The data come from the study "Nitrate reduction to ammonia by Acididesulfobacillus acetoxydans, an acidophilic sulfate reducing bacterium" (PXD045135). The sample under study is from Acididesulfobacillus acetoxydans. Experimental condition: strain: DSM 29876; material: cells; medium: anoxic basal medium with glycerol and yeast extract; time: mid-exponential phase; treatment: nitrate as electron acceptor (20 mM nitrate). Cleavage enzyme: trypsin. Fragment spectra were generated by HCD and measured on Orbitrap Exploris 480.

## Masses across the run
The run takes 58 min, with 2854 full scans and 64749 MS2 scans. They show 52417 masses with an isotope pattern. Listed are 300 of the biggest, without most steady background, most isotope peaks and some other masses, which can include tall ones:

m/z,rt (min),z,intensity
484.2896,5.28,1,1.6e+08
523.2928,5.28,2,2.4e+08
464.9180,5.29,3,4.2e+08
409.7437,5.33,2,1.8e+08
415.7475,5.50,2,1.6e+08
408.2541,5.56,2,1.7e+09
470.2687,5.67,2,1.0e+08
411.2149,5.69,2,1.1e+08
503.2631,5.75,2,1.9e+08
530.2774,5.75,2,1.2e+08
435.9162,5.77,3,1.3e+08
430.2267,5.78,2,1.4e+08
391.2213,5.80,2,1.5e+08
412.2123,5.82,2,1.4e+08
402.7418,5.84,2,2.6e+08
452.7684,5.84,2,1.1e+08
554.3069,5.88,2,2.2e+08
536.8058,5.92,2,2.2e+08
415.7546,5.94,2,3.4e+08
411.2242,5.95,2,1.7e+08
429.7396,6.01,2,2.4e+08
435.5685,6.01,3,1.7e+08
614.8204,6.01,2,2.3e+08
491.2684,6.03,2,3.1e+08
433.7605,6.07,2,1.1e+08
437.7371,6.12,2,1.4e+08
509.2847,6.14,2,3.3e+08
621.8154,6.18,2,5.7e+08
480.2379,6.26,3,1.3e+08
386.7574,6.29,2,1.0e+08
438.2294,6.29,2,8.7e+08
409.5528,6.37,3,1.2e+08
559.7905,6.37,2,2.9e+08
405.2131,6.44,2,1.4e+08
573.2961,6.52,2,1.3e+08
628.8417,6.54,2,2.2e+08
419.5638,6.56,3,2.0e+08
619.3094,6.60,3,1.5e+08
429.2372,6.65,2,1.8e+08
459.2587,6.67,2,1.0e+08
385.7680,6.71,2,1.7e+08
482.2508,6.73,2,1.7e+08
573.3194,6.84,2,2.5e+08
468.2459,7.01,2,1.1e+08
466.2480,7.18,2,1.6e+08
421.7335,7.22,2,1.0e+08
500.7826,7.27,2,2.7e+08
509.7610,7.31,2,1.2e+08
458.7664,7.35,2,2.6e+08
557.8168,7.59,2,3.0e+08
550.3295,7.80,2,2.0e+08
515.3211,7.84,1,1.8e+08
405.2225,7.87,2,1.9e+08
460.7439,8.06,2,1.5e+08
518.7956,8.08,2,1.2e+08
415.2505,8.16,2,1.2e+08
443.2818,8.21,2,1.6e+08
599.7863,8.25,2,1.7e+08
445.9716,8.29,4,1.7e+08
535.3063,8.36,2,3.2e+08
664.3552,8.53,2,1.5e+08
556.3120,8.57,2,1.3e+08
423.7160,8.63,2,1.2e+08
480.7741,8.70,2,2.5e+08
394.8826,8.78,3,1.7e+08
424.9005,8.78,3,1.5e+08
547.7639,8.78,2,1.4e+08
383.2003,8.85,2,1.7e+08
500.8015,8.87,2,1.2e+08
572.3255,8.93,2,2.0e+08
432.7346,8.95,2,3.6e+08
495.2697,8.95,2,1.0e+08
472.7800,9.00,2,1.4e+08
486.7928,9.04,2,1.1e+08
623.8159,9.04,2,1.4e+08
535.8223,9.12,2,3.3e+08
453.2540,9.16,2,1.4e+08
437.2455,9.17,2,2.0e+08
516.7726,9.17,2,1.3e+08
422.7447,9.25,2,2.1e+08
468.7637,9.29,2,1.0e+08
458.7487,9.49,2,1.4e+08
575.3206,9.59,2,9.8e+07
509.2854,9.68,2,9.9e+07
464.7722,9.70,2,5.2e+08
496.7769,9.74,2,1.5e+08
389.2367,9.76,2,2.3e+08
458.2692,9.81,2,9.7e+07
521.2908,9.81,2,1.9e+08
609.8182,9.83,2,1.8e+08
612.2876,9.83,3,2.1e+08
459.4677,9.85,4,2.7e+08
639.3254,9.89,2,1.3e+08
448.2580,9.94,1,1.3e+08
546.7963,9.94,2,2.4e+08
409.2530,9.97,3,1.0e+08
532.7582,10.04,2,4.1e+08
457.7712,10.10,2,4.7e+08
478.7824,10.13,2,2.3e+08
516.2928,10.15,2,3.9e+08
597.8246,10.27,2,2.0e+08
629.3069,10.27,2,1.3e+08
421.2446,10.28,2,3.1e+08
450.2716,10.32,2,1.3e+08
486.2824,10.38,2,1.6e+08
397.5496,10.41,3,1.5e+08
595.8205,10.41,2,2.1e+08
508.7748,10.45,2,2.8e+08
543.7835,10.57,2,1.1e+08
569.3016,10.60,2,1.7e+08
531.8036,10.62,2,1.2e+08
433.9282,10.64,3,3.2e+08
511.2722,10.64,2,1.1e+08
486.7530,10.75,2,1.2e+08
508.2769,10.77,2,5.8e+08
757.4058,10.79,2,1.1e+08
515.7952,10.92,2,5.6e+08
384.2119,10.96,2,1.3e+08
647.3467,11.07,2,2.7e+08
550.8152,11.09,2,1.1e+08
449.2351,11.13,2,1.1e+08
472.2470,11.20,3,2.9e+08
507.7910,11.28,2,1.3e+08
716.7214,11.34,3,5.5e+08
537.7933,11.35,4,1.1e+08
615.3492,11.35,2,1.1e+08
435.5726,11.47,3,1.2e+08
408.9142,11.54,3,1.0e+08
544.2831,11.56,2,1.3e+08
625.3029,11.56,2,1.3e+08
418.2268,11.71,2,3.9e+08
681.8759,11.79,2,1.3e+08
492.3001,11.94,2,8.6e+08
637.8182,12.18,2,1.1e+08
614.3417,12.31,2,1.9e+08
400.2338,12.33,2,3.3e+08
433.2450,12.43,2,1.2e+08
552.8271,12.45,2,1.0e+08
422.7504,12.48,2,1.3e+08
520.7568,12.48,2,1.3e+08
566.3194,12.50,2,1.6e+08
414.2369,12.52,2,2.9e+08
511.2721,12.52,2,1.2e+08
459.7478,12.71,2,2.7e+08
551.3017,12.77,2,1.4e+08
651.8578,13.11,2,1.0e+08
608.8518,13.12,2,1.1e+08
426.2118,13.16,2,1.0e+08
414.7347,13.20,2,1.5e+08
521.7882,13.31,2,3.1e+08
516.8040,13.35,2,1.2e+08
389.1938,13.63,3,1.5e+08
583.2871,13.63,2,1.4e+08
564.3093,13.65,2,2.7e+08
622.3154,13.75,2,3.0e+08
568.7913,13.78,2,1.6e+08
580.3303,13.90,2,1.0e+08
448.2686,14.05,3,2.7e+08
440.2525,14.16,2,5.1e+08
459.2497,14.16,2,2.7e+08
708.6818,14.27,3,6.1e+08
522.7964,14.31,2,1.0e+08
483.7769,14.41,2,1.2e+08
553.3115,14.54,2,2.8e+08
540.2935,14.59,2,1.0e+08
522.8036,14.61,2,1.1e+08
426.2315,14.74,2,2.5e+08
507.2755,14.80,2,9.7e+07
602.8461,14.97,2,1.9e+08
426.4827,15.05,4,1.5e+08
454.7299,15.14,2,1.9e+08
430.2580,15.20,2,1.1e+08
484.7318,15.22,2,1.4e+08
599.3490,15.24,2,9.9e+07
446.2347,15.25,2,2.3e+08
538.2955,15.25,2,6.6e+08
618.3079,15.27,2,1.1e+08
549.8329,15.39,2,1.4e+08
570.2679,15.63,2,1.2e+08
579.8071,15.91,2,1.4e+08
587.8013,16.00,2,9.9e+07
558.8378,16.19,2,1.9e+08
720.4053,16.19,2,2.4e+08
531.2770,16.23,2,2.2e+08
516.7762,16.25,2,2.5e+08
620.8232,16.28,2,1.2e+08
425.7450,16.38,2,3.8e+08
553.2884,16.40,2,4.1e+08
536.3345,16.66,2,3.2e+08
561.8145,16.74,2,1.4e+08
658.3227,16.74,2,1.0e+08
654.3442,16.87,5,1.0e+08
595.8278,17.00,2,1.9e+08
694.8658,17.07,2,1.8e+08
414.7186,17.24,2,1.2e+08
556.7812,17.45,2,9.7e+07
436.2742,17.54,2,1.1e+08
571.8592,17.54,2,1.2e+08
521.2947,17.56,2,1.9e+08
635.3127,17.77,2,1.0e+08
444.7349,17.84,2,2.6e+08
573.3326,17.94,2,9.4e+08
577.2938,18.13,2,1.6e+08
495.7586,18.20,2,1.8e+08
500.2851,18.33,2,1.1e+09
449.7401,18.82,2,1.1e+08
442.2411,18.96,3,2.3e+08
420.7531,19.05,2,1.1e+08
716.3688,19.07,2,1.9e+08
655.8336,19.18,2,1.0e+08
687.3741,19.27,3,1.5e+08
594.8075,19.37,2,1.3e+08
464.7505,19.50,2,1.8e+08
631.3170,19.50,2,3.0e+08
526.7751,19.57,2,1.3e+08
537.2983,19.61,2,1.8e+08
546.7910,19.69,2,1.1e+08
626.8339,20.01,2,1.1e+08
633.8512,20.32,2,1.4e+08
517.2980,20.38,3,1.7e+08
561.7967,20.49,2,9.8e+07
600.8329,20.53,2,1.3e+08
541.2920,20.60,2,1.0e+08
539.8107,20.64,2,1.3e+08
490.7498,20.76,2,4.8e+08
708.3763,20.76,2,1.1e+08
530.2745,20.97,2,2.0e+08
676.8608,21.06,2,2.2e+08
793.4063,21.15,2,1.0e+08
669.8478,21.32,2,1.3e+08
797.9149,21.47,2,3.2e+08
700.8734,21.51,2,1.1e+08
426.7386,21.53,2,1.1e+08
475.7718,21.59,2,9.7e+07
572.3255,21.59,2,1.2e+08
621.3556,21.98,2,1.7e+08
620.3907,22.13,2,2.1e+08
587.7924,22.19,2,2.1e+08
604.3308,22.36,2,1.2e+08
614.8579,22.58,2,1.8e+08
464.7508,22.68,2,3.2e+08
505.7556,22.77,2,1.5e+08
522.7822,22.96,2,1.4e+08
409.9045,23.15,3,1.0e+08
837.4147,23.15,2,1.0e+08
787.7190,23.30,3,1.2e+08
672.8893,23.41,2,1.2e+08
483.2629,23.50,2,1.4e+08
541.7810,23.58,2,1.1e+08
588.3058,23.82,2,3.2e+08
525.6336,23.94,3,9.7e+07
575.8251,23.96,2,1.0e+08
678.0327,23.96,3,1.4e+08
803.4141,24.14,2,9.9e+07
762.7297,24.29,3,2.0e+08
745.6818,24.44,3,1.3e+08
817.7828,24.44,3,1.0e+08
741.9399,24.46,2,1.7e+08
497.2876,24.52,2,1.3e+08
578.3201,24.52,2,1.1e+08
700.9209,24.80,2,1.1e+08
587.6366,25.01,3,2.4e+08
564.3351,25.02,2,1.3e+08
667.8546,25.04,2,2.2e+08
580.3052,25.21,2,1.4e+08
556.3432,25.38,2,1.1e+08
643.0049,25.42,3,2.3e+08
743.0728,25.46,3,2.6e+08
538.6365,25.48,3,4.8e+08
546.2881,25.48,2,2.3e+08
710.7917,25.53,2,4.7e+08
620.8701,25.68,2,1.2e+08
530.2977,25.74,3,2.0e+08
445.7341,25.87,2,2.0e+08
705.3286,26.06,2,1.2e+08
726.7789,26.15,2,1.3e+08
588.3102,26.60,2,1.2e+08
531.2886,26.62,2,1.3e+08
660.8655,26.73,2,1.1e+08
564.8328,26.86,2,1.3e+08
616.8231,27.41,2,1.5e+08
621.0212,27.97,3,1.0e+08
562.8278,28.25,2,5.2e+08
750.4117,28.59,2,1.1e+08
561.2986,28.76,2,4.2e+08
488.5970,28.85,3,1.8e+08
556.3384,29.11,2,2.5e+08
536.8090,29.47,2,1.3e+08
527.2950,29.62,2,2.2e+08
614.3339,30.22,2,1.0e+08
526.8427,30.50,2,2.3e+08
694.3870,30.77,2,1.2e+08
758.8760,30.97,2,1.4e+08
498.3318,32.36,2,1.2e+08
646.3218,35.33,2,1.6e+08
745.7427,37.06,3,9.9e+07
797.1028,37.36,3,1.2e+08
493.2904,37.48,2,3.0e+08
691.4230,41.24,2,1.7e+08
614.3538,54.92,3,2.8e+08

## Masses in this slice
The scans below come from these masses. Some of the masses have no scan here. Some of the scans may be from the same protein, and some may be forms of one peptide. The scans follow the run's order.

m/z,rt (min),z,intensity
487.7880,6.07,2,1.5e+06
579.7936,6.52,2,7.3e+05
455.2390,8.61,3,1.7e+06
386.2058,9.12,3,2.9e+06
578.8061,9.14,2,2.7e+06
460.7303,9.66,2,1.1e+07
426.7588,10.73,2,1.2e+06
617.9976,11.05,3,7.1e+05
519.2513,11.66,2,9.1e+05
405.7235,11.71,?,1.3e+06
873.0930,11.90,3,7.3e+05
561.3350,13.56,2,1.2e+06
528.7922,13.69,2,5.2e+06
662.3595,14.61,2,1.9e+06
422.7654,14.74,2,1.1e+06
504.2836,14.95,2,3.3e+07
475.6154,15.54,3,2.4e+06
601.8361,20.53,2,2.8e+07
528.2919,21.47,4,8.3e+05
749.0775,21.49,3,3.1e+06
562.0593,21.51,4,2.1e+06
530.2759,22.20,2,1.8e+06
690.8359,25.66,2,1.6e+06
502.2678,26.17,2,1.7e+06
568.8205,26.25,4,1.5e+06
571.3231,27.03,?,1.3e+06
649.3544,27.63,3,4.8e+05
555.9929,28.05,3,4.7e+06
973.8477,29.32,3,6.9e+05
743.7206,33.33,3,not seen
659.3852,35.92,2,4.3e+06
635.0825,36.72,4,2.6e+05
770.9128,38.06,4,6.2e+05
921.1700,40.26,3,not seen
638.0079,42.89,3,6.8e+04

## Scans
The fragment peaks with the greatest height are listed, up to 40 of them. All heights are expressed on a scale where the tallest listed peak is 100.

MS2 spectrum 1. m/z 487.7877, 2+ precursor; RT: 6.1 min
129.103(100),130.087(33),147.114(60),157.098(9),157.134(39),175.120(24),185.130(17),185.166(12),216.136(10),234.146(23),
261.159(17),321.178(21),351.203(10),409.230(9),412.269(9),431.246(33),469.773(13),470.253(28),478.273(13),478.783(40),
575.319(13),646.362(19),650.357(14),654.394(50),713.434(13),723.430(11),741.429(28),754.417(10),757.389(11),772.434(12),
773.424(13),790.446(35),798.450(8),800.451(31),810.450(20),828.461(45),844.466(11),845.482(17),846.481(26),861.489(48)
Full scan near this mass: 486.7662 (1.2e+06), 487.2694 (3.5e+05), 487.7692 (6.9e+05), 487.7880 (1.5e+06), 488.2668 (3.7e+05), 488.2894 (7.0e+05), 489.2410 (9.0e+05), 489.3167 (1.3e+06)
Interpreted peaks: 147.114 (y1+ +K) | 234.146 (y2+ +S) | 321.178 (y3+ +S) | 790.446 (y7+) | 861.489 (y8+ +A) | 431.246 (y8++) | 185.130 (b2+ +LA) | 412.269 (b4+ +AR) | 654.394 (b6+ +LE) | 741.429 (b7+ +S) | 828.461 (b8+ +S) | 129.103 (y1-H2O+) | 130.087 (y1-NH3+) | 216.136 (y2-H2O+) | 351.203 (y6-H2O++) | 772.434 (y7-H2O+) | 773.424 (y7-NH3+) | 810.450 (b8-H2O+) | 157.134 (a2+) | 713.434 (a7+) | 478.783 (precursor-H2O++)
Interpretation: LAARLESSK
Assignment confidence: 0.99
Other candidates: none

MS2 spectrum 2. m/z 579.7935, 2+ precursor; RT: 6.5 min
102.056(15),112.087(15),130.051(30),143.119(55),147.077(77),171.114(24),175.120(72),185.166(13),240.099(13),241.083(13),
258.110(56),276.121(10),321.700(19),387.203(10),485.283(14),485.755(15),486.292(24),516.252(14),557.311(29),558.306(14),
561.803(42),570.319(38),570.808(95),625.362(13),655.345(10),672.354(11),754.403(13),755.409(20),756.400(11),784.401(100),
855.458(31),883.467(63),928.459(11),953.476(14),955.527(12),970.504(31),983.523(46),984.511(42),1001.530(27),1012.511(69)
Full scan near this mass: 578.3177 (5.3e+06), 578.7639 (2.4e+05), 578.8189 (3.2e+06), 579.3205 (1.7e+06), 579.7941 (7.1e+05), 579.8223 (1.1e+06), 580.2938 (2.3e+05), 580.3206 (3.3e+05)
Interpreted peaks: 147.077 (y1+ +Q) | 276.121 (y2+ +E) | 171.114 (b2+ +AV) | 784.401 (b8+) | 883.467 (b9+ +V) | 1012.511 (b10+ +E) | 130.051 (y1-NH3+) | 258.110 (y2-H2O+) | 143.119 (a2+) | 756.400 (a8+) | 984.511 (a10+) | 102.056 (imm E) | 112.087 (imm R-NH3)
Interpretation: AVERAAGEVEQ
Assignment confidence: 0.99
Other candidates: none

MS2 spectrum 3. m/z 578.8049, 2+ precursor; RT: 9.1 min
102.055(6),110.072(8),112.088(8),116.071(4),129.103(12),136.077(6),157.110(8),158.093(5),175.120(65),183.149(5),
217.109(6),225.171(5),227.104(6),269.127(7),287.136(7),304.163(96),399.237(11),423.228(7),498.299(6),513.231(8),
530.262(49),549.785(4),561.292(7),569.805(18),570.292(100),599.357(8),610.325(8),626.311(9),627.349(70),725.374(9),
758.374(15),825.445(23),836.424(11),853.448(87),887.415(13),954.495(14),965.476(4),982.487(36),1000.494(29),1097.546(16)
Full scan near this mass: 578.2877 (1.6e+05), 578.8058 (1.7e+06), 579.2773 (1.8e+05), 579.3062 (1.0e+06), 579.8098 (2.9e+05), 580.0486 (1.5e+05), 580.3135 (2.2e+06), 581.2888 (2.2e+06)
Interpreted peaks: 175.120 (y1+ +R) | 304.163 (y2+ +E) | 530.262 (y4+ +PE) | 758.374 (y6+ +VE) | 887.415 (y7+ +E) | 1000.494 (y8+ +L) | 399.237 (b3+ +RLE) | 498.299 (b4+ +V) | 627.349 (b5+ +E) | 853.448 (b7+ +PE) | 982.487 (b8+ +E) | 157.110 (y1-H2O+) | 158.093 (y1-NH3+) | 287.136 (y2-NH3+) | 513.231 (y4-NH3+) | 610.325 (b5-NH3+) | 836.424 (b7-NH3+) | 965.476 (b8-NH3+) | 599.357 (a5+) | 825.445 (a7+) | 954.495 (a8+) | 569.805 (precursor-H2O++) | 570.292 (precursor-NH3++) | 227.104 (internal EP) | 102.055 (imm E) | 112.088 (imm R-NH3)
Interpretation: RLEVEPEER
Assignment confidence: 0.99
Other candidates: none

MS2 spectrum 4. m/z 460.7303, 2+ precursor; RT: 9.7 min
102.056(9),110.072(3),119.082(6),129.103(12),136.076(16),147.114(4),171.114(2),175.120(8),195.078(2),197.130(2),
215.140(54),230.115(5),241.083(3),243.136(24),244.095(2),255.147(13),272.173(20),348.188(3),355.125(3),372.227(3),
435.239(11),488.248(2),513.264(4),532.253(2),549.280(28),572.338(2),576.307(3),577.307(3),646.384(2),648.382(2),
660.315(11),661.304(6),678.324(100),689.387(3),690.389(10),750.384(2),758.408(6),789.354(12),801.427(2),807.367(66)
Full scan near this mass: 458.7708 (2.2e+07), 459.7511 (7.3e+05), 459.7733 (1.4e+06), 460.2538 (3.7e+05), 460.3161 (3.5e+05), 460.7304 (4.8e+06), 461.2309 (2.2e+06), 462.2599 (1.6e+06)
Interpreted peaks: 175.120 (y1+ +R) | 272.173 (y2+ +P) | 435.239 (y3+ +Y) | 549.280 (y4+ +N) | 678.324 (y5+ +E) | 807.367 (y6+ +E) | 243.136 (b2+ +LE) | 255.147 (y2-NH3+) | 532.253 (y4-NH3+) | 660.315 (y5-H2O+) | 661.304 (y5-NH3+) | 789.354 (y6-H2O+) | 215.140 (a2+) | 244.095 (internal EN) | 102.056 (imm E) | 136.076 (imm Y)
Interpretation: LEENYPR
Assignment confidence: 0.99
Other candidates: none

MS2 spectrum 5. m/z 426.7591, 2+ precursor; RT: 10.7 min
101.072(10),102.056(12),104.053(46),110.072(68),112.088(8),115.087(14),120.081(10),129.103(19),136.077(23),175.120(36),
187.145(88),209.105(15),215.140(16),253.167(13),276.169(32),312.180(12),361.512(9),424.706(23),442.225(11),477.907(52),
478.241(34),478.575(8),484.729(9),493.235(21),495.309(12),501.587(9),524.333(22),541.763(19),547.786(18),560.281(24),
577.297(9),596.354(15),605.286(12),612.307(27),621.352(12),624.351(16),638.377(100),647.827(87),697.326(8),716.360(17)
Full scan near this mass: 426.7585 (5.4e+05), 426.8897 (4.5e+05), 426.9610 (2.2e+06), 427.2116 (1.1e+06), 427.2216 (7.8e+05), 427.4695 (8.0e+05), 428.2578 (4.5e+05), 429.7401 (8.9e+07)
Interpreted peaks: 175.120 (y1+ +R) | 312.180 (y2+ +H) | 524.333 (y4+ +VL) | 638.377 (y5+ +N) | 215.140 (b2+ +TL) | 621.352 (y5-NH3+) | 187.145 (a2+) | 110.072 (imm H) | 112.088 (imm R-NH3)
Interpretation: TLNVLHR
Assignment confidence: 0.98
Other candidates: none

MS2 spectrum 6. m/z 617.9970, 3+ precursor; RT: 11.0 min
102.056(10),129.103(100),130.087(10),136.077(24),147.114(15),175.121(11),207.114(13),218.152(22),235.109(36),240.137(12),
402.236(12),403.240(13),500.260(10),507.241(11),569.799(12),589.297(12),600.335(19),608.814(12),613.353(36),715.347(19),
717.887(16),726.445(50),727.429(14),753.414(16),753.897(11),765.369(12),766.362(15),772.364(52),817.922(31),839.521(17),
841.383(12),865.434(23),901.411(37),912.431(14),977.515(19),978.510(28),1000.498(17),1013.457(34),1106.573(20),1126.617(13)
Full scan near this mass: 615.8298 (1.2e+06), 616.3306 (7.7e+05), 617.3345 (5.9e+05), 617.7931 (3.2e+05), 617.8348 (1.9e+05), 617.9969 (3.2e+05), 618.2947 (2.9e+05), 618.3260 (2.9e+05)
Interpreted peaks: 147.114 (y1+ +K) | 218.152 (y2+ +A) | 589.297 (y6+) | 841.383 (y8+ +DH) | 912.431 (y9+ +A) | 1013.457 (y10+ +T) | 507.241 (y10++) | 500.260 (b5+) | 613.353 (b6+ +L) | 726.445 (b7+ +L) | 839.521 (b8+ +I) | 1126.617 (b11+ +TAD) | 717.887 (b14++ +HGN) | 753.414 (b15++ +A) | 817.922 (b16++ +E) | 129.103 (y1-H2O+) | 130.087 (y1-NH3+) | 102.056 (imm E)
Interpretation: RQGGTLLITADHGNAEAK
Assignment confidence: 0.99
Other candidates: none

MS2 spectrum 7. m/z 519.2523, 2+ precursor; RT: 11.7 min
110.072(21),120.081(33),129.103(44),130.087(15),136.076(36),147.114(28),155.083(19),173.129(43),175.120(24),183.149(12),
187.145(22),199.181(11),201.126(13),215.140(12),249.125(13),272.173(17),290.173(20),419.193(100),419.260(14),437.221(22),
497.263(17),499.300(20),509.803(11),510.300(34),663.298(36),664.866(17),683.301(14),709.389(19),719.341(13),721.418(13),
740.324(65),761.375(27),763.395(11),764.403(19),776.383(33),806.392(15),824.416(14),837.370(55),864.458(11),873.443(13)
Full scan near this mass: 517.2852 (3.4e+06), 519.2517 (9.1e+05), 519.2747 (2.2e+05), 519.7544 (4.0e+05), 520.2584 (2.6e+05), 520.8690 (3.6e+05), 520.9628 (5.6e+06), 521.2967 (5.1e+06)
Interpreted peaks: 175.120 (y1+ +R) | 683.301 (y5+) | 740.324 (y6+ +G) | 837.370 (y7+ +P) | 419.193 (y7++) | 201.126 (b2+ +SI) | 173.129 (a2+) | 136.076 (imm Y)
Interpretation: SIPGYESER
Assignment confidence: 0.98
Other candidates: none

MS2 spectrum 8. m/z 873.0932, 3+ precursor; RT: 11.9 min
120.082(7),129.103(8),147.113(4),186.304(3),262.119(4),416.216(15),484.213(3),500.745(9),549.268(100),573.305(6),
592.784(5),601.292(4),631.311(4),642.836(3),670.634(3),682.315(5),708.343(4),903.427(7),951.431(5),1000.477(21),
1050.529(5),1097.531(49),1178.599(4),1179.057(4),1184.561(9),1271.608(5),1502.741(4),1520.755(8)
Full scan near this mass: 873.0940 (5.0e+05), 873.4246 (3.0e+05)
Interpreted peaks: 147.113 (y1+ +K) | 416.216 (y4+ +PGD) | 631.311 (y6+ +TN) | 903.427 (y9+ +SGQ) | 1000.477 (y10+ +P) | 500.745 (y10++) | 1097.531 (y11+ +P) | 549.268 (y11++) | 1184.561 (y12+ +S) | 592.784 (y12++) | 1271.608 (y13+ +S) | 262.119 (b2+ +FN) | 573.305 (b12++) | 1520.755 (b16+) | 129.103 (y1-H2O+) | 1502.741 (b16-H2O+) | 120.082 (imm F)
Interpretation: FNGSLVKPGSASNSSSPPSGQTNPGDK
Assignment confidence: 0.90
Other candidates: none

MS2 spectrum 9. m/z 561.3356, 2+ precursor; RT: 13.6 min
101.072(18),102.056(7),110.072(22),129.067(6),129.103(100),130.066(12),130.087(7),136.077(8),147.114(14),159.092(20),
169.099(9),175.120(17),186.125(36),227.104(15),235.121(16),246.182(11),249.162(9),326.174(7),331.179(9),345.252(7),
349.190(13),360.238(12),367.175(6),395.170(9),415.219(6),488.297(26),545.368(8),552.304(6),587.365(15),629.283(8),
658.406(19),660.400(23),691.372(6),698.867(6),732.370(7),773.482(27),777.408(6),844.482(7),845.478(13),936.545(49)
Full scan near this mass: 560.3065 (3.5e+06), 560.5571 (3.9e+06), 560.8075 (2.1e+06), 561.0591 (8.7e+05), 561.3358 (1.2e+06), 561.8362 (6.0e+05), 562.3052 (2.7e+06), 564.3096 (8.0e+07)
Interpreted peaks: 147.114 (y1+ +K) | 246.182 (y2+ +V) | 345.252 (y3+ +V) | 545.368 (y5+ +TV) | 660.400 (y6+ +D) | 773.482 (y7+ +I) | 936.545 (y8+ +Y) | 186.125 (b2+ +GK) | 349.190 (b3+ +Y) | 129.103 (y1-H2O+) | 130.087 (y1-NH3+) | 169.099 (b2-NH3+) | 331.179 (b3-H2O+) | 415.219 (internal DTVV) | 136.077 (imm Y)
Interpretation: GKYIDTVVVK
Assignment confidence: 0.99
Other candidates: none
Looks chimeric with: GAEHPHLAQKPEVWAVQGKR [z=4] - 129.067 (b2+) | 175.120 (y1+) | 360.238 (y3+) | 395.170 (b4+) | 488.297 (y4+) | 587.365 (y5+) | 629.283 (b6+) | 658.406 (y6+) | 844.482 (y7+)

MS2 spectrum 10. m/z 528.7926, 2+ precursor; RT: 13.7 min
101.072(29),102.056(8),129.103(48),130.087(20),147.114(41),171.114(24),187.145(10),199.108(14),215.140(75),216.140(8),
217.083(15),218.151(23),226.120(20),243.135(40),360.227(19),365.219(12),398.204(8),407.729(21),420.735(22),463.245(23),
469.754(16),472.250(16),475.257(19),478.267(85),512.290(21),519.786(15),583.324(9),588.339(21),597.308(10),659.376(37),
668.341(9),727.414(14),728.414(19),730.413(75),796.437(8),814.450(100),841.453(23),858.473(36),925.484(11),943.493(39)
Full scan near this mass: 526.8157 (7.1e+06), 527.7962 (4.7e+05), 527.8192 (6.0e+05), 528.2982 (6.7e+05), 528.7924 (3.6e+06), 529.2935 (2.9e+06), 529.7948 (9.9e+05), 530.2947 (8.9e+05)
Interpreted peaks: 147.114 (y1+ +K) | 218.151 (y2+ +A) | 365.219 (y3+ +F) | 512.290 (y4+ +F) | 727.414 (y6+ +SK) | 814.450 (y7+ +S) | 407.729 (y7++) | 943.493 (y8+ +E) | 472.250 (y8++) | 243.135 (b2+ +LE) | 129.103 (y1-H2O+) | 130.087 (y1-NH3+) | 796.437 (y7-H2O+) | 925.484 (y8-H2O+) | 463.245 (y8-H2O++) | 215.140 (a2+) | 519.786 (precursor-H2O++) | 217.083 (internal ES) | 102.056 (imm E)
Interpretation: LESSKFFAK
Assignment confidence: 0.99
Other candidates: none

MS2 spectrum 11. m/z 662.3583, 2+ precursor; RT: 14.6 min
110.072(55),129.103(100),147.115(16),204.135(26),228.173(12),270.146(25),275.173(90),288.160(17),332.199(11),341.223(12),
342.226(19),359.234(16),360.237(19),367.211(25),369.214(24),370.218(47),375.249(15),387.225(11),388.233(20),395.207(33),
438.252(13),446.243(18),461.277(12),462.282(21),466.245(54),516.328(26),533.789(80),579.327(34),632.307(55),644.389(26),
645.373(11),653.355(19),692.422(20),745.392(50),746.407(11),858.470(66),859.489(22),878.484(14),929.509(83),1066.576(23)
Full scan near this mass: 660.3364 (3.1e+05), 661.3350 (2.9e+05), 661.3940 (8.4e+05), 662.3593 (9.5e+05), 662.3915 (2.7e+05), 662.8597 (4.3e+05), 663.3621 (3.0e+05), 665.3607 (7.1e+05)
Interpreted peaks: 147.115 (y1+ +K) | 204.135 (y2+ +G) | 275.173 (y3+ +A) | 332.199 (y4+ +G) | 446.243 (y5+ +N) | 632.307 (y7+ +GE) | 745.392 (y8+ +L) | 858.470 (y9+ +L) | 929.509 (y10+ +A) | 1066.576 (y11+ +H) | 533.789 (y11++) | 395.207 (b4+) | 466.245 (b5+ +A) | 579.327 (b6+ +L) | 692.422 (b7+ +L) | 878.484 (b9+ +GE) | 129.103 (y1-H2O+) | 367.211 (a4+) | 438.252 (a5+) | 653.355 (precursor-H2O++) | 110.072 (imm H)
Interpretation: GSIHALLGENGAGK
Assignment confidence: 0.99
Other candidates: none

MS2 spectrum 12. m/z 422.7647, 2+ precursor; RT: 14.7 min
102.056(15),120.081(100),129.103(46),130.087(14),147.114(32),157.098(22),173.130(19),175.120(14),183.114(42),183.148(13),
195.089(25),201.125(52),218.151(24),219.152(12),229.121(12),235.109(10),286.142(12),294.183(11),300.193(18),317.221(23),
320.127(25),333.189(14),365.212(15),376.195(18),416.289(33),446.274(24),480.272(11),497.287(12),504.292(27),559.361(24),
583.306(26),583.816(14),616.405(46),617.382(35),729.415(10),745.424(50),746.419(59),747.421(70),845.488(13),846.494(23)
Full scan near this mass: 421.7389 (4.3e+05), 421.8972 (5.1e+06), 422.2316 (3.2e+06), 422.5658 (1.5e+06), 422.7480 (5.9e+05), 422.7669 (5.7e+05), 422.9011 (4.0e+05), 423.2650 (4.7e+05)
Interpreted peaks: 147.114 (y1+ +K) | 218.151 (y2+ +A) | 317.221 (y3+ +V) | 416.289 (y4+ +V) | 616.405 (y6+ +SL) | 229.121 (b2+ +EV) | 129.103 (y1-H2O+) | 130.087 (y1-NH3+) | 300.193 (y3-NH3+) | 102.056 (a1+) | 201.125 (a2+)
Interpretation: EVSLVVAK
Assignment confidence: 0.90
Other candidates: none
Looks chimeric with: VGDFVEIKNSR [z=3] - 157.098 (b2+) | 175.120 (y1+) | 376.195 (y3+) | 504.292 (y4+) | 746.419 (y6+) | 845.488 (y7+)

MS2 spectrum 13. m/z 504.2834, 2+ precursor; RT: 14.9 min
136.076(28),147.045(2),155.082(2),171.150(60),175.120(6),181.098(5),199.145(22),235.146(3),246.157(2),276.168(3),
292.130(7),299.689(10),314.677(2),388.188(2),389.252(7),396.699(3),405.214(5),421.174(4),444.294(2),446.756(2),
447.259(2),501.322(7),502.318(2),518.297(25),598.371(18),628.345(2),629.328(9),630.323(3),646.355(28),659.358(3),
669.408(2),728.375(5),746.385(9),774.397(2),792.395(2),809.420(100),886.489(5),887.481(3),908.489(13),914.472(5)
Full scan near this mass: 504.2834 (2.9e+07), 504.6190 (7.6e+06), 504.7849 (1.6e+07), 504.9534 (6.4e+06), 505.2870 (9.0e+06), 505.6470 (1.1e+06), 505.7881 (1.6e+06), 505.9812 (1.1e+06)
Interpreted peaks: 175.120 (y1+ +R) | 276.168 (y2+ +T) | 389.252 (y3+ +L) | 518.297 (y4+ +E) | 646.355 (y5+ +Q) | 809.420 (y6+ +Y) | 405.214 (y6++) | 908.489 (y7+ +V) | 199.145 (b2+ +VV) | 628.345 (y5-H2O+) | 629.328 (y5-NH3+) | 314.677 (y5-H2O++) | 792.395 (y6-NH3+) | 396.699 (y6-NH3++) | 171.150 (a2+) | 292.130 (internal YQ) | 421.174 (internal YQE) | 136.076 (imm Y)
Interpretation: VVYQELTR
Assignment confidence: 0.99
Other candidates: none
Looks chimeric with: YRPIESPAPGVVAR [z=3] - 246.157 (y2+) | 444.294 (y4+) | 598.371 (y6+) | 659.358 (b5+) | 669.408 (y7+) | 746.385 (b6+) | 914.472 (b8+)

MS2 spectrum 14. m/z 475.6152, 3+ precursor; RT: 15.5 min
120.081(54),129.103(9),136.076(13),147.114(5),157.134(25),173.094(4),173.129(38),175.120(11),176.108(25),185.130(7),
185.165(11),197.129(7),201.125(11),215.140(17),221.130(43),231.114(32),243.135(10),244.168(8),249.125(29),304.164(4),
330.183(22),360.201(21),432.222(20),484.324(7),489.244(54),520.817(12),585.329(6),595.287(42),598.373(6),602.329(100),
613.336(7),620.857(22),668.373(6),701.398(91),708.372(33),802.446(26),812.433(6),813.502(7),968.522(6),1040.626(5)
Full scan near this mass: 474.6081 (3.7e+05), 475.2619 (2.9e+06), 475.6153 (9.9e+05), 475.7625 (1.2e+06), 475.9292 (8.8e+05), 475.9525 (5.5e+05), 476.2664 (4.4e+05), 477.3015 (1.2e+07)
Interpreted peaks: 175.120 (y1+ +R) | 484.324 (y4+ +PVL) | 598.373 (y5+ +N) | 813.502 (y7+ +SK) | 1040.626 (y10+ +GGL) | 520.817 (y10++) | 585.329 (y11++ +E) | 620.857 (y12++ +A) | 185.130 (b2+ +AI) | 157.134 (a2+)
Interpretation: AIAEGGLSKNPVLR
Assignment confidence: 0.90
Other candidates: none
Looks chimeric with: FTVIEANR [z=2] - 249.125 (b2+) | 360.201 (y3+) | 489.244 (y4+) | 602.329 (y5+) | 701.398 (y6+) | 802.446 (y7+)

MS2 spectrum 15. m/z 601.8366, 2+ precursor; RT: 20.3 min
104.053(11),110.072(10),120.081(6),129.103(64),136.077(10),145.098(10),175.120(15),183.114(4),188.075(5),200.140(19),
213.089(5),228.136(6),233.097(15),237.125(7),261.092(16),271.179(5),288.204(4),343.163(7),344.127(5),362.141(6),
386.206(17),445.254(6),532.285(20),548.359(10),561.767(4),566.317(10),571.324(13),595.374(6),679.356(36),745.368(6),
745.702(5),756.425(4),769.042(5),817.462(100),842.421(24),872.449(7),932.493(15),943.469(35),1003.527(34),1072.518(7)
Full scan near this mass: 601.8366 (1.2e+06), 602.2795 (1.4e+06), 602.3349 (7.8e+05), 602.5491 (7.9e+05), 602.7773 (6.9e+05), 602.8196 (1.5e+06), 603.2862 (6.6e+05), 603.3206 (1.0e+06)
Interpreted peaks: 175.120 (y1+ +R) | 548.359 (y4+ +IIF) | 817.462 (y7+ +PGD) | 932.493 (y8+ +D) | 1003.527 (y9+ +A) | 566.317 (y10++ +K) | 200.140 (b2+ +AK) | 271.179 (b3+ +A) | 386.206 (b4+ +D) | 183.114 (b2-NH3+) | 120.081 (imm F)
Interpretation: AKADPGDIIFR
Assignment confidence: 0.99
Other candidates: none
Looks chimeric with: METYFSGNVR [z=2] - 261.092 (b2+) | 362.141 (b3+) | 445.254 (y4+) | 532.285 (y5+) | 679.356 (y6+) | 842.421 (y7+) | 943.469 (y8+) | 1072.518 (y9+)

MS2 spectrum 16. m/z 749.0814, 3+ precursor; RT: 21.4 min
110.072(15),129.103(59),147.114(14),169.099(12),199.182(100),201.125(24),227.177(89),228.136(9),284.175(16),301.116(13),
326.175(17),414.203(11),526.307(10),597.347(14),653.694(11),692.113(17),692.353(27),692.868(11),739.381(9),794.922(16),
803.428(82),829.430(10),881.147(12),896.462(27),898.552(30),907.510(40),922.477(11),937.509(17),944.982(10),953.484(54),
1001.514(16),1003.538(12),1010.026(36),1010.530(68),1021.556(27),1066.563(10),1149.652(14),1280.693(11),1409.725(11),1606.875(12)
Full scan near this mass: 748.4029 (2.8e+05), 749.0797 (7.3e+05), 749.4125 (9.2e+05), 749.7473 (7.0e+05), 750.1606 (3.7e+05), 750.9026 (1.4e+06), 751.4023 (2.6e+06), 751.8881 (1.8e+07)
Interpreted peaks: 147.114 (y1+ +K) | 284.175 (y2+ +H) | 526.307 (y4+ +IE) | 597.347 (y5+ +A) | 907.510 (y8+ +PNV) | 1021.556 (y9+ +N) | 1149.652 (y10+ +K) | 1280.693 (y11+ +M) | 1409.725 (y12+ +E) | 803.428 (y14++ +PV) | 896.462 (y16++ +GE) | 953.484 (y17++ +N) | 1010.026 (y18++ +I) | 1066.563 (y19++ +L) | 227.177 (b2+ +IL) | 129.103 (y1-H2O+) | 1003.538 (y9-H2O+) | 794.922 (y14-NH3++) | 944.982 (y17-NH3++) | 1001.514 (y18-NH3++) | 199.182 (a2+) | 228.136 (internal IN) | 301.116 (internal NGE) | 326.175 (internal EPV) | 414.203 (internal INGE) | 110.072 (imm H) | 1010.530 (y18++ M+1)
Interpretation: ILINGEPVEMKNPNVAIEHK
Assignment confidence: 0.90
Other candidates: none

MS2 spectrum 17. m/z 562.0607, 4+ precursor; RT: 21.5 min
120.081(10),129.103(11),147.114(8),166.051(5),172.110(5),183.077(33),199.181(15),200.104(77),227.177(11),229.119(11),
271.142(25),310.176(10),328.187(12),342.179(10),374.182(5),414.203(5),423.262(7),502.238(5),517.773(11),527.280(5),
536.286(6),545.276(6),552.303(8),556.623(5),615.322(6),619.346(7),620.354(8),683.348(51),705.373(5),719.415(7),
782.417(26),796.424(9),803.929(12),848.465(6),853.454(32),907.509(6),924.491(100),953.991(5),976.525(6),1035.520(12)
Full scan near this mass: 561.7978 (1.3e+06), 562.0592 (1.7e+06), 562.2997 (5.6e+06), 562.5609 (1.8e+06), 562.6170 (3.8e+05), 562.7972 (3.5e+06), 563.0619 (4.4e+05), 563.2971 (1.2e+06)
The same neutral mass as scan 16, in a different charge state and at about the same time. Shared peaks include that scan's b2+, y1+ and y8+.
Interpreted peaks: 147.114 (y1+ +K) | 907.509 (y8+) | 705.373 (y12++) | 227.177 (b2+ +IL) | 129.103 (y1-H2O+) | 719.415 (b7-H2O+) | 199.181 (a2+)
Interpretation: ILINGEPVEMKNPNVAIEHK
Assignment confidence: 0.60
Other candidates: none
Looks chimeric with: AQAAVMELYK [z=2] - 200.104 (b2+) | 271.142 (b3+) | 310.176 (y2+) | 342.179 (b4+) | 423.262 (y3+) | 552.303 (y4+) | 683.348 (y5+) | 782.417 (y6+) | 853.454 (y7+) | 924.491 (y8+)

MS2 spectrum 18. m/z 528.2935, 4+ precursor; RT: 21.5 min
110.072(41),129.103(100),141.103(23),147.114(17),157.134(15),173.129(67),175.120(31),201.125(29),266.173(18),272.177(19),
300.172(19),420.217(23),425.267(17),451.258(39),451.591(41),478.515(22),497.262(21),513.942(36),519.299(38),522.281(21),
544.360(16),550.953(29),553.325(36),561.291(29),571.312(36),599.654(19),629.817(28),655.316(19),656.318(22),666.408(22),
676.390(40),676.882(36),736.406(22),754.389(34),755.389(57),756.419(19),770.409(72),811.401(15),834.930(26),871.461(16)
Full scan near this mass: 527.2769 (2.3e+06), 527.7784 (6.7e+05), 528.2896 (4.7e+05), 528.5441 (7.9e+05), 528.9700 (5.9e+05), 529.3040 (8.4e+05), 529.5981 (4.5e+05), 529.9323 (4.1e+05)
Interpreted peaks: 175.120 (y1+ +R) | 266.173 (y4++ +SIR) | 497.262 (y8++) | 561.291 (y9++ +Q) | 629.817 (y10++ +H) | 420.217 (y10+++) | 770.409 (y13++ +PAI) | 513.942 (y13+++) | 834.930 (y14++ +E) | 599.654 (y15+++ +K) | 201.125 (b2+ +SI) | 173.129 (a2+) | 110.072 (imm H)
Interpretation: SILKEPAIHQFAEDSIRR
Assignment confidence: 0.99
Other candidates: none

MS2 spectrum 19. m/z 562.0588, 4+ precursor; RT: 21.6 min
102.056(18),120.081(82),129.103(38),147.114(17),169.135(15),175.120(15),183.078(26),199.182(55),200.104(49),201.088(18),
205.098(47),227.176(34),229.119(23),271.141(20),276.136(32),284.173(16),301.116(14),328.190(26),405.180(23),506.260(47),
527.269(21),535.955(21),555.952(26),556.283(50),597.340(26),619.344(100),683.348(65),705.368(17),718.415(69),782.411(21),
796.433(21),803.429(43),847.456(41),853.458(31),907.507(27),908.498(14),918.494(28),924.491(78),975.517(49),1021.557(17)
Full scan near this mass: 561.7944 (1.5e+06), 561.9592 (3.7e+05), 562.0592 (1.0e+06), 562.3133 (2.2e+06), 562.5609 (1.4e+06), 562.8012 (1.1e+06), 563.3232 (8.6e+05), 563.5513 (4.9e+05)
The same neutral mass as scan 16, at another charge and at about the same time. Recurring here: scan 16's b2+, y1+, y2+, y5+, y8+, y9+ and y14++.
Interpreted peaks: 147.114 (y1+ +K) | 284.173 (y2+ +H) | 597.340 (y5+ +AIE) | 907.507 (y8+ +PNV) | 1021.557 (y9+ +N) | 705.368 (y12++ +EMK) | 803.429 (y14++ +PV) | 535.955 (y14+++) | 227.176 (b2+ +IL) | 129.103 (y1-H2O+) | 908.498 (b17-NH3++) | 199.182 (a2+) | 301.116 (internal NGE) | 102.056 (imm E)
Interpretation: ILINGEPVEMKNPNVAIEHK
Assignment confidence: 0.90
Other candidates: none
Looks chimeric with: FGAEVLETTR [z=2] - 175.120 (y1+) | 205.098 (b2+) | 276.136 (b3+) | 405.180 (b4+) | 506.260 (y4+) | 619.344 (y5+) | 718.415 (y6+) | 847.456 (y7+) | 918.494 (y8+) | 975.517 (y9+)

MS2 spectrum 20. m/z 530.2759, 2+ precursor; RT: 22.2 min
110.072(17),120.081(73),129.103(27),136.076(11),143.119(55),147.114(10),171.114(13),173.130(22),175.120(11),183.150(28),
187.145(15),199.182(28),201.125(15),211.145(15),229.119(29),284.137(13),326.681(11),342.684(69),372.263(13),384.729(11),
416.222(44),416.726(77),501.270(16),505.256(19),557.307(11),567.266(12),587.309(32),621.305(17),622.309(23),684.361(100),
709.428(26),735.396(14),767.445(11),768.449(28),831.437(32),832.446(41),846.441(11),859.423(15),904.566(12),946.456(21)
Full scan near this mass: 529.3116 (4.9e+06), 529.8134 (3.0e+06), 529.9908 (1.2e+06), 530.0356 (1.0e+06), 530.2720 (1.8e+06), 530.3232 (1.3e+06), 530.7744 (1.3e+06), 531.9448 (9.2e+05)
Interpreted peaks: 175.120 (y1+ +R) | 587.309 (y5+) | 684.361 (y6+ +P) | 342.684 (y6++) | 831.437 (y7+ +F) | 416.222 (y7++) | 946.456 (y8+ +D) | 229.119 (b2+ +ID) | 201.125 (a2+) | 110.072 (imm H) | 120.081 (imm F)
Interpretation: IDFPGAHFR
Assignment confidence: 0.99
Other candidates: none

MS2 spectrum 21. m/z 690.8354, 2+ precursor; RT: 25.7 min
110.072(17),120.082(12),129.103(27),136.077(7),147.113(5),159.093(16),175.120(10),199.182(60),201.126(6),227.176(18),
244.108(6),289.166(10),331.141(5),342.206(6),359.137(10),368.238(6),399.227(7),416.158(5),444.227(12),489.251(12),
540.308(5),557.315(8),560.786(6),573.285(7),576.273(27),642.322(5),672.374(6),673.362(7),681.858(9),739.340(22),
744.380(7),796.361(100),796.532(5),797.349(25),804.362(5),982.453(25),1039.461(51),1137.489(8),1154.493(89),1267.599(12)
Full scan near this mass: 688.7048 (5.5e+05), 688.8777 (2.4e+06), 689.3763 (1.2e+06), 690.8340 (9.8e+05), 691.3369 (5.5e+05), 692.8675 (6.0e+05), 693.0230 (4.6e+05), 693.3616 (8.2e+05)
Interpreted peaks: 175.120 (y1+ +R) | 289.166 (y2+ +N) | 489.251 (y4+ +AE) | 576.273 (y5+ +S) | 739.340 (y6+ +Y) | 796.361 (y7+ +G) | 982.453 (y8+ +W) | 1039.461 (y9+ +G) | 1154.493 (y10+ +D) | 1267.599 (y11+ +L) | 227.176 (b2+ +IL) | 342.206 (b3+ +D) | 399.227 (b4+ +G) | 642.322 (b6+ +WG) | 199.182 (a2+) | 244.108 (internal GW) | 359.137 (internal DGW) | 416.158 (internal DGWG) | 136.077 (imm Y) | 159.093 (imm W)
Interpretation: ILDGWGYSAENR
Assignment confidence: 0.99
Other candidates: none

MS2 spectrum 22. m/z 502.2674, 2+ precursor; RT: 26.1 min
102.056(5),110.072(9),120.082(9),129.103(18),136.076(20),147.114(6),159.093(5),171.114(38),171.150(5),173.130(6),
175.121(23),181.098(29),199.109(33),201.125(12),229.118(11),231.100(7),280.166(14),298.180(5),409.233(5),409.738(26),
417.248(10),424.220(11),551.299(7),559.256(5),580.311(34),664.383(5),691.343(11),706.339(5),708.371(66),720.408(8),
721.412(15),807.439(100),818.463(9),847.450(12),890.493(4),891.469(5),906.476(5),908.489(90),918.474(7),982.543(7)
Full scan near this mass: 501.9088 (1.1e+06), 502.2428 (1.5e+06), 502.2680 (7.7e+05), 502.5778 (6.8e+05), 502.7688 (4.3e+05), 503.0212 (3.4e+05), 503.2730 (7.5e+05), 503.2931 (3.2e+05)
Interpreted peaks: 175.121 (y1+ +R) | 720.408 (y6+) | 409.233 (y7++ +P) | 120.082 (imm F)
Interpretation: ADPGDIIFR
Assignment confidence: 0.90
Other candidates: none

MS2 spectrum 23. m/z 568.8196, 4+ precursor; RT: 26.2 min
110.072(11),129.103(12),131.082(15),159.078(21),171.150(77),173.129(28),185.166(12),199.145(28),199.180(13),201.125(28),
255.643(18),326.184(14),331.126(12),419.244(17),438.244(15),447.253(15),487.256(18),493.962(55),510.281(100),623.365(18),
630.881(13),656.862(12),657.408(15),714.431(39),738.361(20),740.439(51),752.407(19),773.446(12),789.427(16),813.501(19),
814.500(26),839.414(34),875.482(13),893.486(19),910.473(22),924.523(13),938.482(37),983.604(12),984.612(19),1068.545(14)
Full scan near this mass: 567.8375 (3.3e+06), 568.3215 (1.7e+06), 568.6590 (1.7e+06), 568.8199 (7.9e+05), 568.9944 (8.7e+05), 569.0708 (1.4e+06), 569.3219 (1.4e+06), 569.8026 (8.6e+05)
Interpreted peaks: 510.281 (y4+) | 255.643 (y4++) | 623.365 (y5+ +I) | 752.407 (y6+ +E) | 910.473 (y8+ +GT) | 1068.545 (y10+ +GT) | 199.145 (b2+ +VV) | 714.431 (b7+) | 171.150 (a2+) | 419.244 (internal PAIH) | 110.072 (imm H)
Interpretation: VVPAIHPYLTLGTGTEIPHTR
Assignment confidence: 0.90
Other candidates: none
Looks chimeric with: TGGDIYIGIVGPVRTGK [z=3] - 159.078 (b2+) | 331.126 (b4+) | 657.408 (y6+) | 813.501 (y8+) | 983.604 (y10+)

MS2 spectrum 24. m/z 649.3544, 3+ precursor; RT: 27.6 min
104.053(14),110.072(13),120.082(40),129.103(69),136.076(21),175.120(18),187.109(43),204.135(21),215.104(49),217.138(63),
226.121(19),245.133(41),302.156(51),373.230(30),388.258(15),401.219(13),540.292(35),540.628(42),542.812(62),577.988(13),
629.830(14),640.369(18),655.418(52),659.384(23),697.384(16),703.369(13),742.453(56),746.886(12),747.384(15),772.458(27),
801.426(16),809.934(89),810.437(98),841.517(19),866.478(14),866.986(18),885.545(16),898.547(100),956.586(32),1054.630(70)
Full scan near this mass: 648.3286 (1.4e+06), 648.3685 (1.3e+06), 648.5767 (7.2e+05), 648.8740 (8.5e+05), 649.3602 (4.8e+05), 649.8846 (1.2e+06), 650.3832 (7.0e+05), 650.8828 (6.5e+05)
Interpreted peaks: 659.384 (y5+) | 697.384 (y12++) | 809.934 (y14++ +PQ) | 540.292 (y14+++) | 866.478 (y15++ +L) | 577.988 (y15+++) | 215.104 (b2+ +DV) | 129.103 (y1-H2O+) | 801.426 (y14-NH3++) | 187.109 (a2+) | 136.076 (imm Y) | 540.628 (y14+++ M+1) | 810.437 (y14++ M+1) | 866.986 (y15++ M+1)
Interpretation: DVLPQSAKDYLGRLENK
Assignment confidence: 0.90
Other candidates: none
Looks chimeric with: MLGVGVSPGIAIGK [z=2] - 204.135 (y2+) | 245.133 (b2+) | 302.156 (b3+) | 388.258 (y4+) | 655.418 (y7+) | 742.453 (y8+) | 841.517 (y9+) | 1054.630 (y12+)

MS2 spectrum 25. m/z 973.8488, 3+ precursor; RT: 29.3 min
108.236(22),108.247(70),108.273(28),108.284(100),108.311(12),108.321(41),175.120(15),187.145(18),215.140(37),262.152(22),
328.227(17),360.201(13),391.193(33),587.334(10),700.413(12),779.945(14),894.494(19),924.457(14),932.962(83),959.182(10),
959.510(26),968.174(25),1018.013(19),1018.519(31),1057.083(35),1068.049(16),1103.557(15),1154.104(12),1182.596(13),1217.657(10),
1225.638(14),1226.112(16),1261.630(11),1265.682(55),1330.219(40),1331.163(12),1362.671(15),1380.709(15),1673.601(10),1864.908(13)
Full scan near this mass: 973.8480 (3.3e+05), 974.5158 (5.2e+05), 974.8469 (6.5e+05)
Interpreted peaks: 175.120 (y1+ +R) | 360.201 (y4+ +GAG) | 587.334 (y6+ +NI) | 700.413 (y7+ +L) | 894.494 (y9+ +GH) | 1380.709 (y14+) | 1864.908 (y19+) | 932.962 (y19++) | 1018.013 (y21++ +GL) | 215.140 (b2+ +TL) | 328.227 (b3+ +L) | 924.457 (y19-NH3++) | 187.145 (a2+) | 968.174 (precursor-NH3+++) | 1018.519 (y21++ M+1)
Interpretation: TLLAASGTAVGLPAGQMGNSEVGHLNIGAGR
Assignment confidence: 0.90
Other candidates: none

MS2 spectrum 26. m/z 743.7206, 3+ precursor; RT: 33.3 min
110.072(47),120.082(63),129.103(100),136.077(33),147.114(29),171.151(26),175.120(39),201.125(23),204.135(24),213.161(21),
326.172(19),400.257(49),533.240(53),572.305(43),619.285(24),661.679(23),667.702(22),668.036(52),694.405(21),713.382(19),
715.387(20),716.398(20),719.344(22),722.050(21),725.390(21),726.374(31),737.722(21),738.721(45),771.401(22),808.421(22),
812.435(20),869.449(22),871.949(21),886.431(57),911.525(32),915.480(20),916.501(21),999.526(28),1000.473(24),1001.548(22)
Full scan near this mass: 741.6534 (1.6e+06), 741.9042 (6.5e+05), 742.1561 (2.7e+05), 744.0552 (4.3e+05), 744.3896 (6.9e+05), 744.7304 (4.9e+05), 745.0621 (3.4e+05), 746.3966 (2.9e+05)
Interpreted peaks: 147.114 (y1+ +K) | 204.135 (y2+ +G) | 400.257 (y4+ +PV) | 572.305 (y6+ +GD) | 771.401 (y8+ +AQ) | 886.431 (y9+ +D) | 999.526 (y10+ +L) | 201.125 (b2+ +VT) | 129.103 (y1-H2O+) | 1000.473 (b9-H2O+) | 737.722 (precursor-H2O+++) | 326.172 (internal VEP) | 120.082 (imm F)
Interpretation: VTDEFVEPTVILDAQGDPVGK
Assignment confidence: 0.90
Other candidates: none

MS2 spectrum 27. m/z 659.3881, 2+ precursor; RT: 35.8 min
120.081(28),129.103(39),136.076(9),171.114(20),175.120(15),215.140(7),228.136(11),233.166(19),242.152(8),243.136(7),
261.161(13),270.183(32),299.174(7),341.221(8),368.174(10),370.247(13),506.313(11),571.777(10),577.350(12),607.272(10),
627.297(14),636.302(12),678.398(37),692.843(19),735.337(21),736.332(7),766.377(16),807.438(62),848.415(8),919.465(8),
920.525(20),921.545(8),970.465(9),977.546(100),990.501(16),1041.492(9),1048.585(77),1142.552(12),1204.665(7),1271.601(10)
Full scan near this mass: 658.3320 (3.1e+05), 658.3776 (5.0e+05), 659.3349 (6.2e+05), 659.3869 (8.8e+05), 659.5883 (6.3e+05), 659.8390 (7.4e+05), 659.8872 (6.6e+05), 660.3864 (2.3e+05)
Interpreted peaks: 175.120 (y1+ +R) | 506.313 (y4+ +FLA) | 577.350 (y5+ +A) | 678.398 (y6+ +T) | 807.438 (y7+ +E) | 920.525 (y8+ +L) | 977.546 (y9+ +G) | 1048.585 (y10+ +A) | 171.114 (b2+ +LG) | 270.183 (b3+ +V) | 341.221 (b4+ +A) | 215.140 (internal LE-CO) | 228.136 (internal GVA) | 233.166 (internal FL-CO) | 242.152 (internal AGL) | 243.136 (internal LE) | 261.161 (internal FL) | 120.081 (imm F)
Interpretation: LGVAGLETAFLAR
Assignment confidence: 0.99
Other candidates: none

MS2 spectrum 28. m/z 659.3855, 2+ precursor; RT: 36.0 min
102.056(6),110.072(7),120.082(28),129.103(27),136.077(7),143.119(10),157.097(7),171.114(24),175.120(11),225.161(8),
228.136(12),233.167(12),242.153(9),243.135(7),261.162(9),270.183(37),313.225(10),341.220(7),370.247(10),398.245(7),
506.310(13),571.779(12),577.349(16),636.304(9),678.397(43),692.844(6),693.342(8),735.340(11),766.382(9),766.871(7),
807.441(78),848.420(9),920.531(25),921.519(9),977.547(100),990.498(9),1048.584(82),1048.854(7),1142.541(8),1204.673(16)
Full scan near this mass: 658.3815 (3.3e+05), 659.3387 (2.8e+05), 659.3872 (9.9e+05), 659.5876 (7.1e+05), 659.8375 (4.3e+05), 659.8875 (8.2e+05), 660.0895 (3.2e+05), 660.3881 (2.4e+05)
Same precursor as scan 27 and at about the same time. The peaks in common include scan 27's y1+, y4+, y5+, y6+, y7+, y8+, y9+ and y10+.
Interpreted peaks: 175.120 (y1+ +R) | 506.310 (y4+ +FLA) | 577.349 (y5+ +A) | 678.397 (y6+ +T) | 807.441 (y7+ +E) | 920.531 (y8+ +L) | 977.547 (y9+ +G) | 1048.584 (y10+ +A) | 1204.673 (y12+ +GV) | 171.114 (b2+ +LG) | 270.183 (b3+ +V) | 341.220 (b4+ +A) | 398.245 (b5+ +G) | 143.119 (a2+) | 313.225 (a4+) | 370.247 (a5+) | 129.103 (internal GV-CO) | 157.097 (internal GV) | 228.136 (internal GVA) | 233.167 (internal FL-CO) | 242.153 (internal AGL) | 243.135 (internal LE) | 261.162 (internal FL) | 102.056 (imm E) | 120.082 (imm F)
Interpretation: LGVAGLETAFLAR
Assignment confidence: 0.99
Other candidates: none

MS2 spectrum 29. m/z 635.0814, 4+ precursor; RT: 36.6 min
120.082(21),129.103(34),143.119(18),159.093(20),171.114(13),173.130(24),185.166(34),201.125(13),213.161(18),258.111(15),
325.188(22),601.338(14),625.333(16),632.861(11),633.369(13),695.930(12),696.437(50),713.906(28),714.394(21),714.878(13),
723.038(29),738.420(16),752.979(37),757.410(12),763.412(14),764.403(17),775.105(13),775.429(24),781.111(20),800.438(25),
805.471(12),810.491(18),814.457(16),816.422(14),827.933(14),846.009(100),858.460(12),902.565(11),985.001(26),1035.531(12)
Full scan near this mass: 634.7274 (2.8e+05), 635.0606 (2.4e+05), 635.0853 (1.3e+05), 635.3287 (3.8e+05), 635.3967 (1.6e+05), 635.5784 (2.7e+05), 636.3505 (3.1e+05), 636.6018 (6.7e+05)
Interpreted peaks: 763.412 (y13++) | 827.933 (y14++ +E) | 985.001 (y17++ +AGW) | 1035.531 (y18++ +T) | 723.038 (y19+++ +P) | 258.111 (b3+ +EAG) | 120.082 (imm F) | 159.093 (imm W)
Interpretation: EAGIPTAGWEVFEDAAKAKDYIR
Assignment confidence: 0.90
Other candidates: none

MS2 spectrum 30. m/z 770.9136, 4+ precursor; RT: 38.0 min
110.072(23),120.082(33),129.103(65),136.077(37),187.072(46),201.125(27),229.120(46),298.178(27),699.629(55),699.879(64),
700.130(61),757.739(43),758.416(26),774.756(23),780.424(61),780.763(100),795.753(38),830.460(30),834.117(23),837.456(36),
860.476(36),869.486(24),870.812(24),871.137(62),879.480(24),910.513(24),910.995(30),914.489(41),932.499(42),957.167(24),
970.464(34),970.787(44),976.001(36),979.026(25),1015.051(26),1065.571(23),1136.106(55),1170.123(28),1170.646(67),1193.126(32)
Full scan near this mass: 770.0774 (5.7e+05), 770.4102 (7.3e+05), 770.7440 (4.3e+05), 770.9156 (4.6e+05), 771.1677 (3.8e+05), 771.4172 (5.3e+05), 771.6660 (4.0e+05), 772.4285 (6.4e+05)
Interpreted peaks: 979.026 (y16++) | 1170.123 (y20++) | 780.424 (y20+++) | 870.812 (y23+++ +TGL) | 229.120 (b2+ +ID) | 932.499 (y7-H2O+) | 201.125 (a2+) | 110.072 (imm H) | 120.082 (imm F) | 136.077 (imm Y) | 780.763 (y20+++ M+1)
Interpretation: IDLETGLPLTAHTTNPVPFILVDERYR
Assignment confidence: 0.60
Other candidates: none

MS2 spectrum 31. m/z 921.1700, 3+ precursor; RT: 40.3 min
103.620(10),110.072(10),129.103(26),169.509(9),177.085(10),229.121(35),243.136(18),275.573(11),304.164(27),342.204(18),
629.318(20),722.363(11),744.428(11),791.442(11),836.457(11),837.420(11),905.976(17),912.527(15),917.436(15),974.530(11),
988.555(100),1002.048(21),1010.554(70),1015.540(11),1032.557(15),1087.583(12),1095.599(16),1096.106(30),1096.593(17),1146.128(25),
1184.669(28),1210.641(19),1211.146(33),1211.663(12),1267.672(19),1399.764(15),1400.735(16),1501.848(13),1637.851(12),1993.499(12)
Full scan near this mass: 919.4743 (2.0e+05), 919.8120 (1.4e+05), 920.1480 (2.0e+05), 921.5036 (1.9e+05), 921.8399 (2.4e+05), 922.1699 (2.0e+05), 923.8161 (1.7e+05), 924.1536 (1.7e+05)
Interpreted peaks: 304.164 (y2+ +ER) | 744.428 (y6+) | 988.555 (y8+ +PF) | 1184.669 (y10+ +PV) | 1399.764 (y12+ +TN) | 1637.851 (y14+ +HT) | 1010.554 (y18++) | 1095.599 (y20++ +GL) | 1146.128 (y21++ +T) | 1210.641 (y22++ +E) | 229.121 (b2+ +ID) | 342.204 (b3+ +L) | 629.318 (b6+ +ETG) | 1002.048 (y18-NH3++) | 243.136 (internal LE) | 110.072 (imm H) | 1096.106 (y20++ M+1) | 1211.146 (y22++ M+1)
Interpretation: IDLETGLPLTAHTTNPVPFILVDER
Assignment confidence: 0.99
Other candidates: none

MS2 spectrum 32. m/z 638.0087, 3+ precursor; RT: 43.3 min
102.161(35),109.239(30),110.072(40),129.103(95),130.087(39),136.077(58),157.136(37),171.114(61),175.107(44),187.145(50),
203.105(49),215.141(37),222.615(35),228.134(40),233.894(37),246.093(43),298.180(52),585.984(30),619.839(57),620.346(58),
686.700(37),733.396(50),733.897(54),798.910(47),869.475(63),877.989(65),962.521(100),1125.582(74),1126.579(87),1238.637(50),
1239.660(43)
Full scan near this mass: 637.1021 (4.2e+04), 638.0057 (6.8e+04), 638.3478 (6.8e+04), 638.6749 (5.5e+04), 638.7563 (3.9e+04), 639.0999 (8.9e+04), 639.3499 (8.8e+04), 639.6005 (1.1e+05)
Interpreted peaks: 962.521 (y9+) | 1125.582 (y10+ +Y) | 1238.637 (y11+ +L) | 619.839 (y11++) | 733.396 (y13++ +NI) | 798.910 (y14++ +M) | 203.105 (b2+ +TT) | 129.103 (y1-H2O+) | 130.087 (y1-NH3+) | 298.180 (b3-H2O+) | 175.107 (a2+) | 136.077 (imm Y) | 620.346 (y11++ M+1) | 733.897 (y13++ M+1) | 1126.579 (y10+ M+1)
Interpretation: TTLMNILYGLYRPDGGK
Assignment confidence: 0.90
Other candidates: none

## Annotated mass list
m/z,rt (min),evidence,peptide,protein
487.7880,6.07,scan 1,LAARLESSK,purD
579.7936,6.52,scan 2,AVERAAGEVEQ,2Fe-2S ferredoxin-type iron-sulfur binding domain protein (A0A8S0X730)
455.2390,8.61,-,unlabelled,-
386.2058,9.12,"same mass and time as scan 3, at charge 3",RLEVEPEER,2Fe-2S ferredoxin-type iron-sulfur binding domain protein (A0A8S0X730)
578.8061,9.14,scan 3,RLEVEPEER,2Fe-2S ferredoxin-type iron-sulfur binding domain protein (A0A8S0X730)
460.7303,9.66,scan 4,LEENYPR,gpmI
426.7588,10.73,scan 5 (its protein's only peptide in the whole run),TLNVLHR,Thioredoxin (A0A8S0W4H4) (rests on one peptide)
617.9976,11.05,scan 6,RQGGTLLITADHGNAEAK,gpmI
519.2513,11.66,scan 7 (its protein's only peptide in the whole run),SIPGYESER,ABC transporter (A0A8S0XUK7) (rests on one peptide)
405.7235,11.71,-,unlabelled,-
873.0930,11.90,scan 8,FNGSLVKPGSASNSSSPPSGQTNPGDK,Sporulation and spore germination (A0A8S0WKP5)
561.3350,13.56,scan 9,GKYIDTVVVK,ABC transporter (A0A8S0W3B1)
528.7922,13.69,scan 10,LESSKFFAK,purD
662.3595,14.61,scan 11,GSIHALLGENGAGK,ABC transporter (A0A8S0W3B1)
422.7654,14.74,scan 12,EVSLVVAK,ABC transporter (A0A8S0W3B1)
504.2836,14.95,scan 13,VVYQELTR,gpmI
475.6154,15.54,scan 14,AIAEGGLSKNPVLR,gpmI
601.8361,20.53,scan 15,AKADPGDIIFR,ABC transporter (A0A8S0W3B1)
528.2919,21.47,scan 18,SILKEPAIHQFAEDSIRR,ABC transporter (A0A8S0W3B1)
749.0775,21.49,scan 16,ILINGEPVEMKNPNVAIEHK,ABC transporter (A0A8S0W3B1)
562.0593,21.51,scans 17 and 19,ILINGEPVEMKNPNVAIEHK,ABC transporter (A0A8S0W3B1)
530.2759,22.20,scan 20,IDFPGAHFR,purD
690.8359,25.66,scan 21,ILDGWGYSAENR,gpmI
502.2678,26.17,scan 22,ADPGDIIFR,ABC transporter (A0A8S0W3B1)
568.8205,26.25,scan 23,VVPAIHPYLTLGTGTEIPHTR,Peptidase M20 domain-containing protein 2 (A0A8S0WLV0)
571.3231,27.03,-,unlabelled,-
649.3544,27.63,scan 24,DVLPQSAKDYLGRLENK,gpmI
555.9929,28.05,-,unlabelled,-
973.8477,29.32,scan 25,TLLAASGTAVGLPAGQMGNSEVGHLNIGAGR,gpmI
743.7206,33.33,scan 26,VTDEFVEPTVILDAQGDPVGK,gpmI
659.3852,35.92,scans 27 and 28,LGVAGLETAFLAR,Peptidase M20 domain-containing protein 2 (A0A8S0WLV0)
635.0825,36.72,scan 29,EAGIPTAGWEVFEDAAKAKDYIR,purD
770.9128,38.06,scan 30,IDLETGLPLTAHTTNPVPFILVDERYR (uncertain),"gpmI, if the peptide is right"
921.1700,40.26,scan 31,IDLETGLPLTAHTTNPVPFILVDER,gpmI
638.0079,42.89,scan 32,TTLMNILYGLYRPDGGK,ABC transporter (A0A8S0W3B1)

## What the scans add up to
- Scans 1, 10, 20 and 29: 4 peptides of Phosphoribosylamine--glycine ligase (purD, A0A8S0WN31). These scans cover residues 95-107, 112-134 and 402-410 of its 418 residues.
- Scans 2 and 3: 2 peptides of 2Fe-2S ferredoxin-type iron-sulfur binding domain protein (DEACI_0282, A0A8S0X730). These scans cover residues 13-21 and 144-154 of its 154 residues.
- Scans 4, 6, 13, 14, 21, 24, 25, 26 and 31: 9 peptides of 2,3-bisphosphoglycerate-independent phosphoglycerate mutase (gpmI, A0A8S0X310). These scans cover residues 23-34, 49-94, 98-111, 167-183, 241-261 and 445-487 of its 525 residues. Scan 30 may belong here too.
- Scans 9, 11, 12, 15, 16, 18, 19, 22 and 32: 8 peptides of ABC transporter (DEACI_0589, A0A8S0W3B1). These scans cover residues 34-84, 221-230, 245-263 and 375-392 of its 512 residues. Scan 17 may belong here too.
- Scans 23, 27 and 28: 2 peptides of Peptidase M20 domain-containing protein 2 (DEACI_0856, A0A8S0WLV0). These scans cover residues 56-68 and 321-341 of its 388 residues.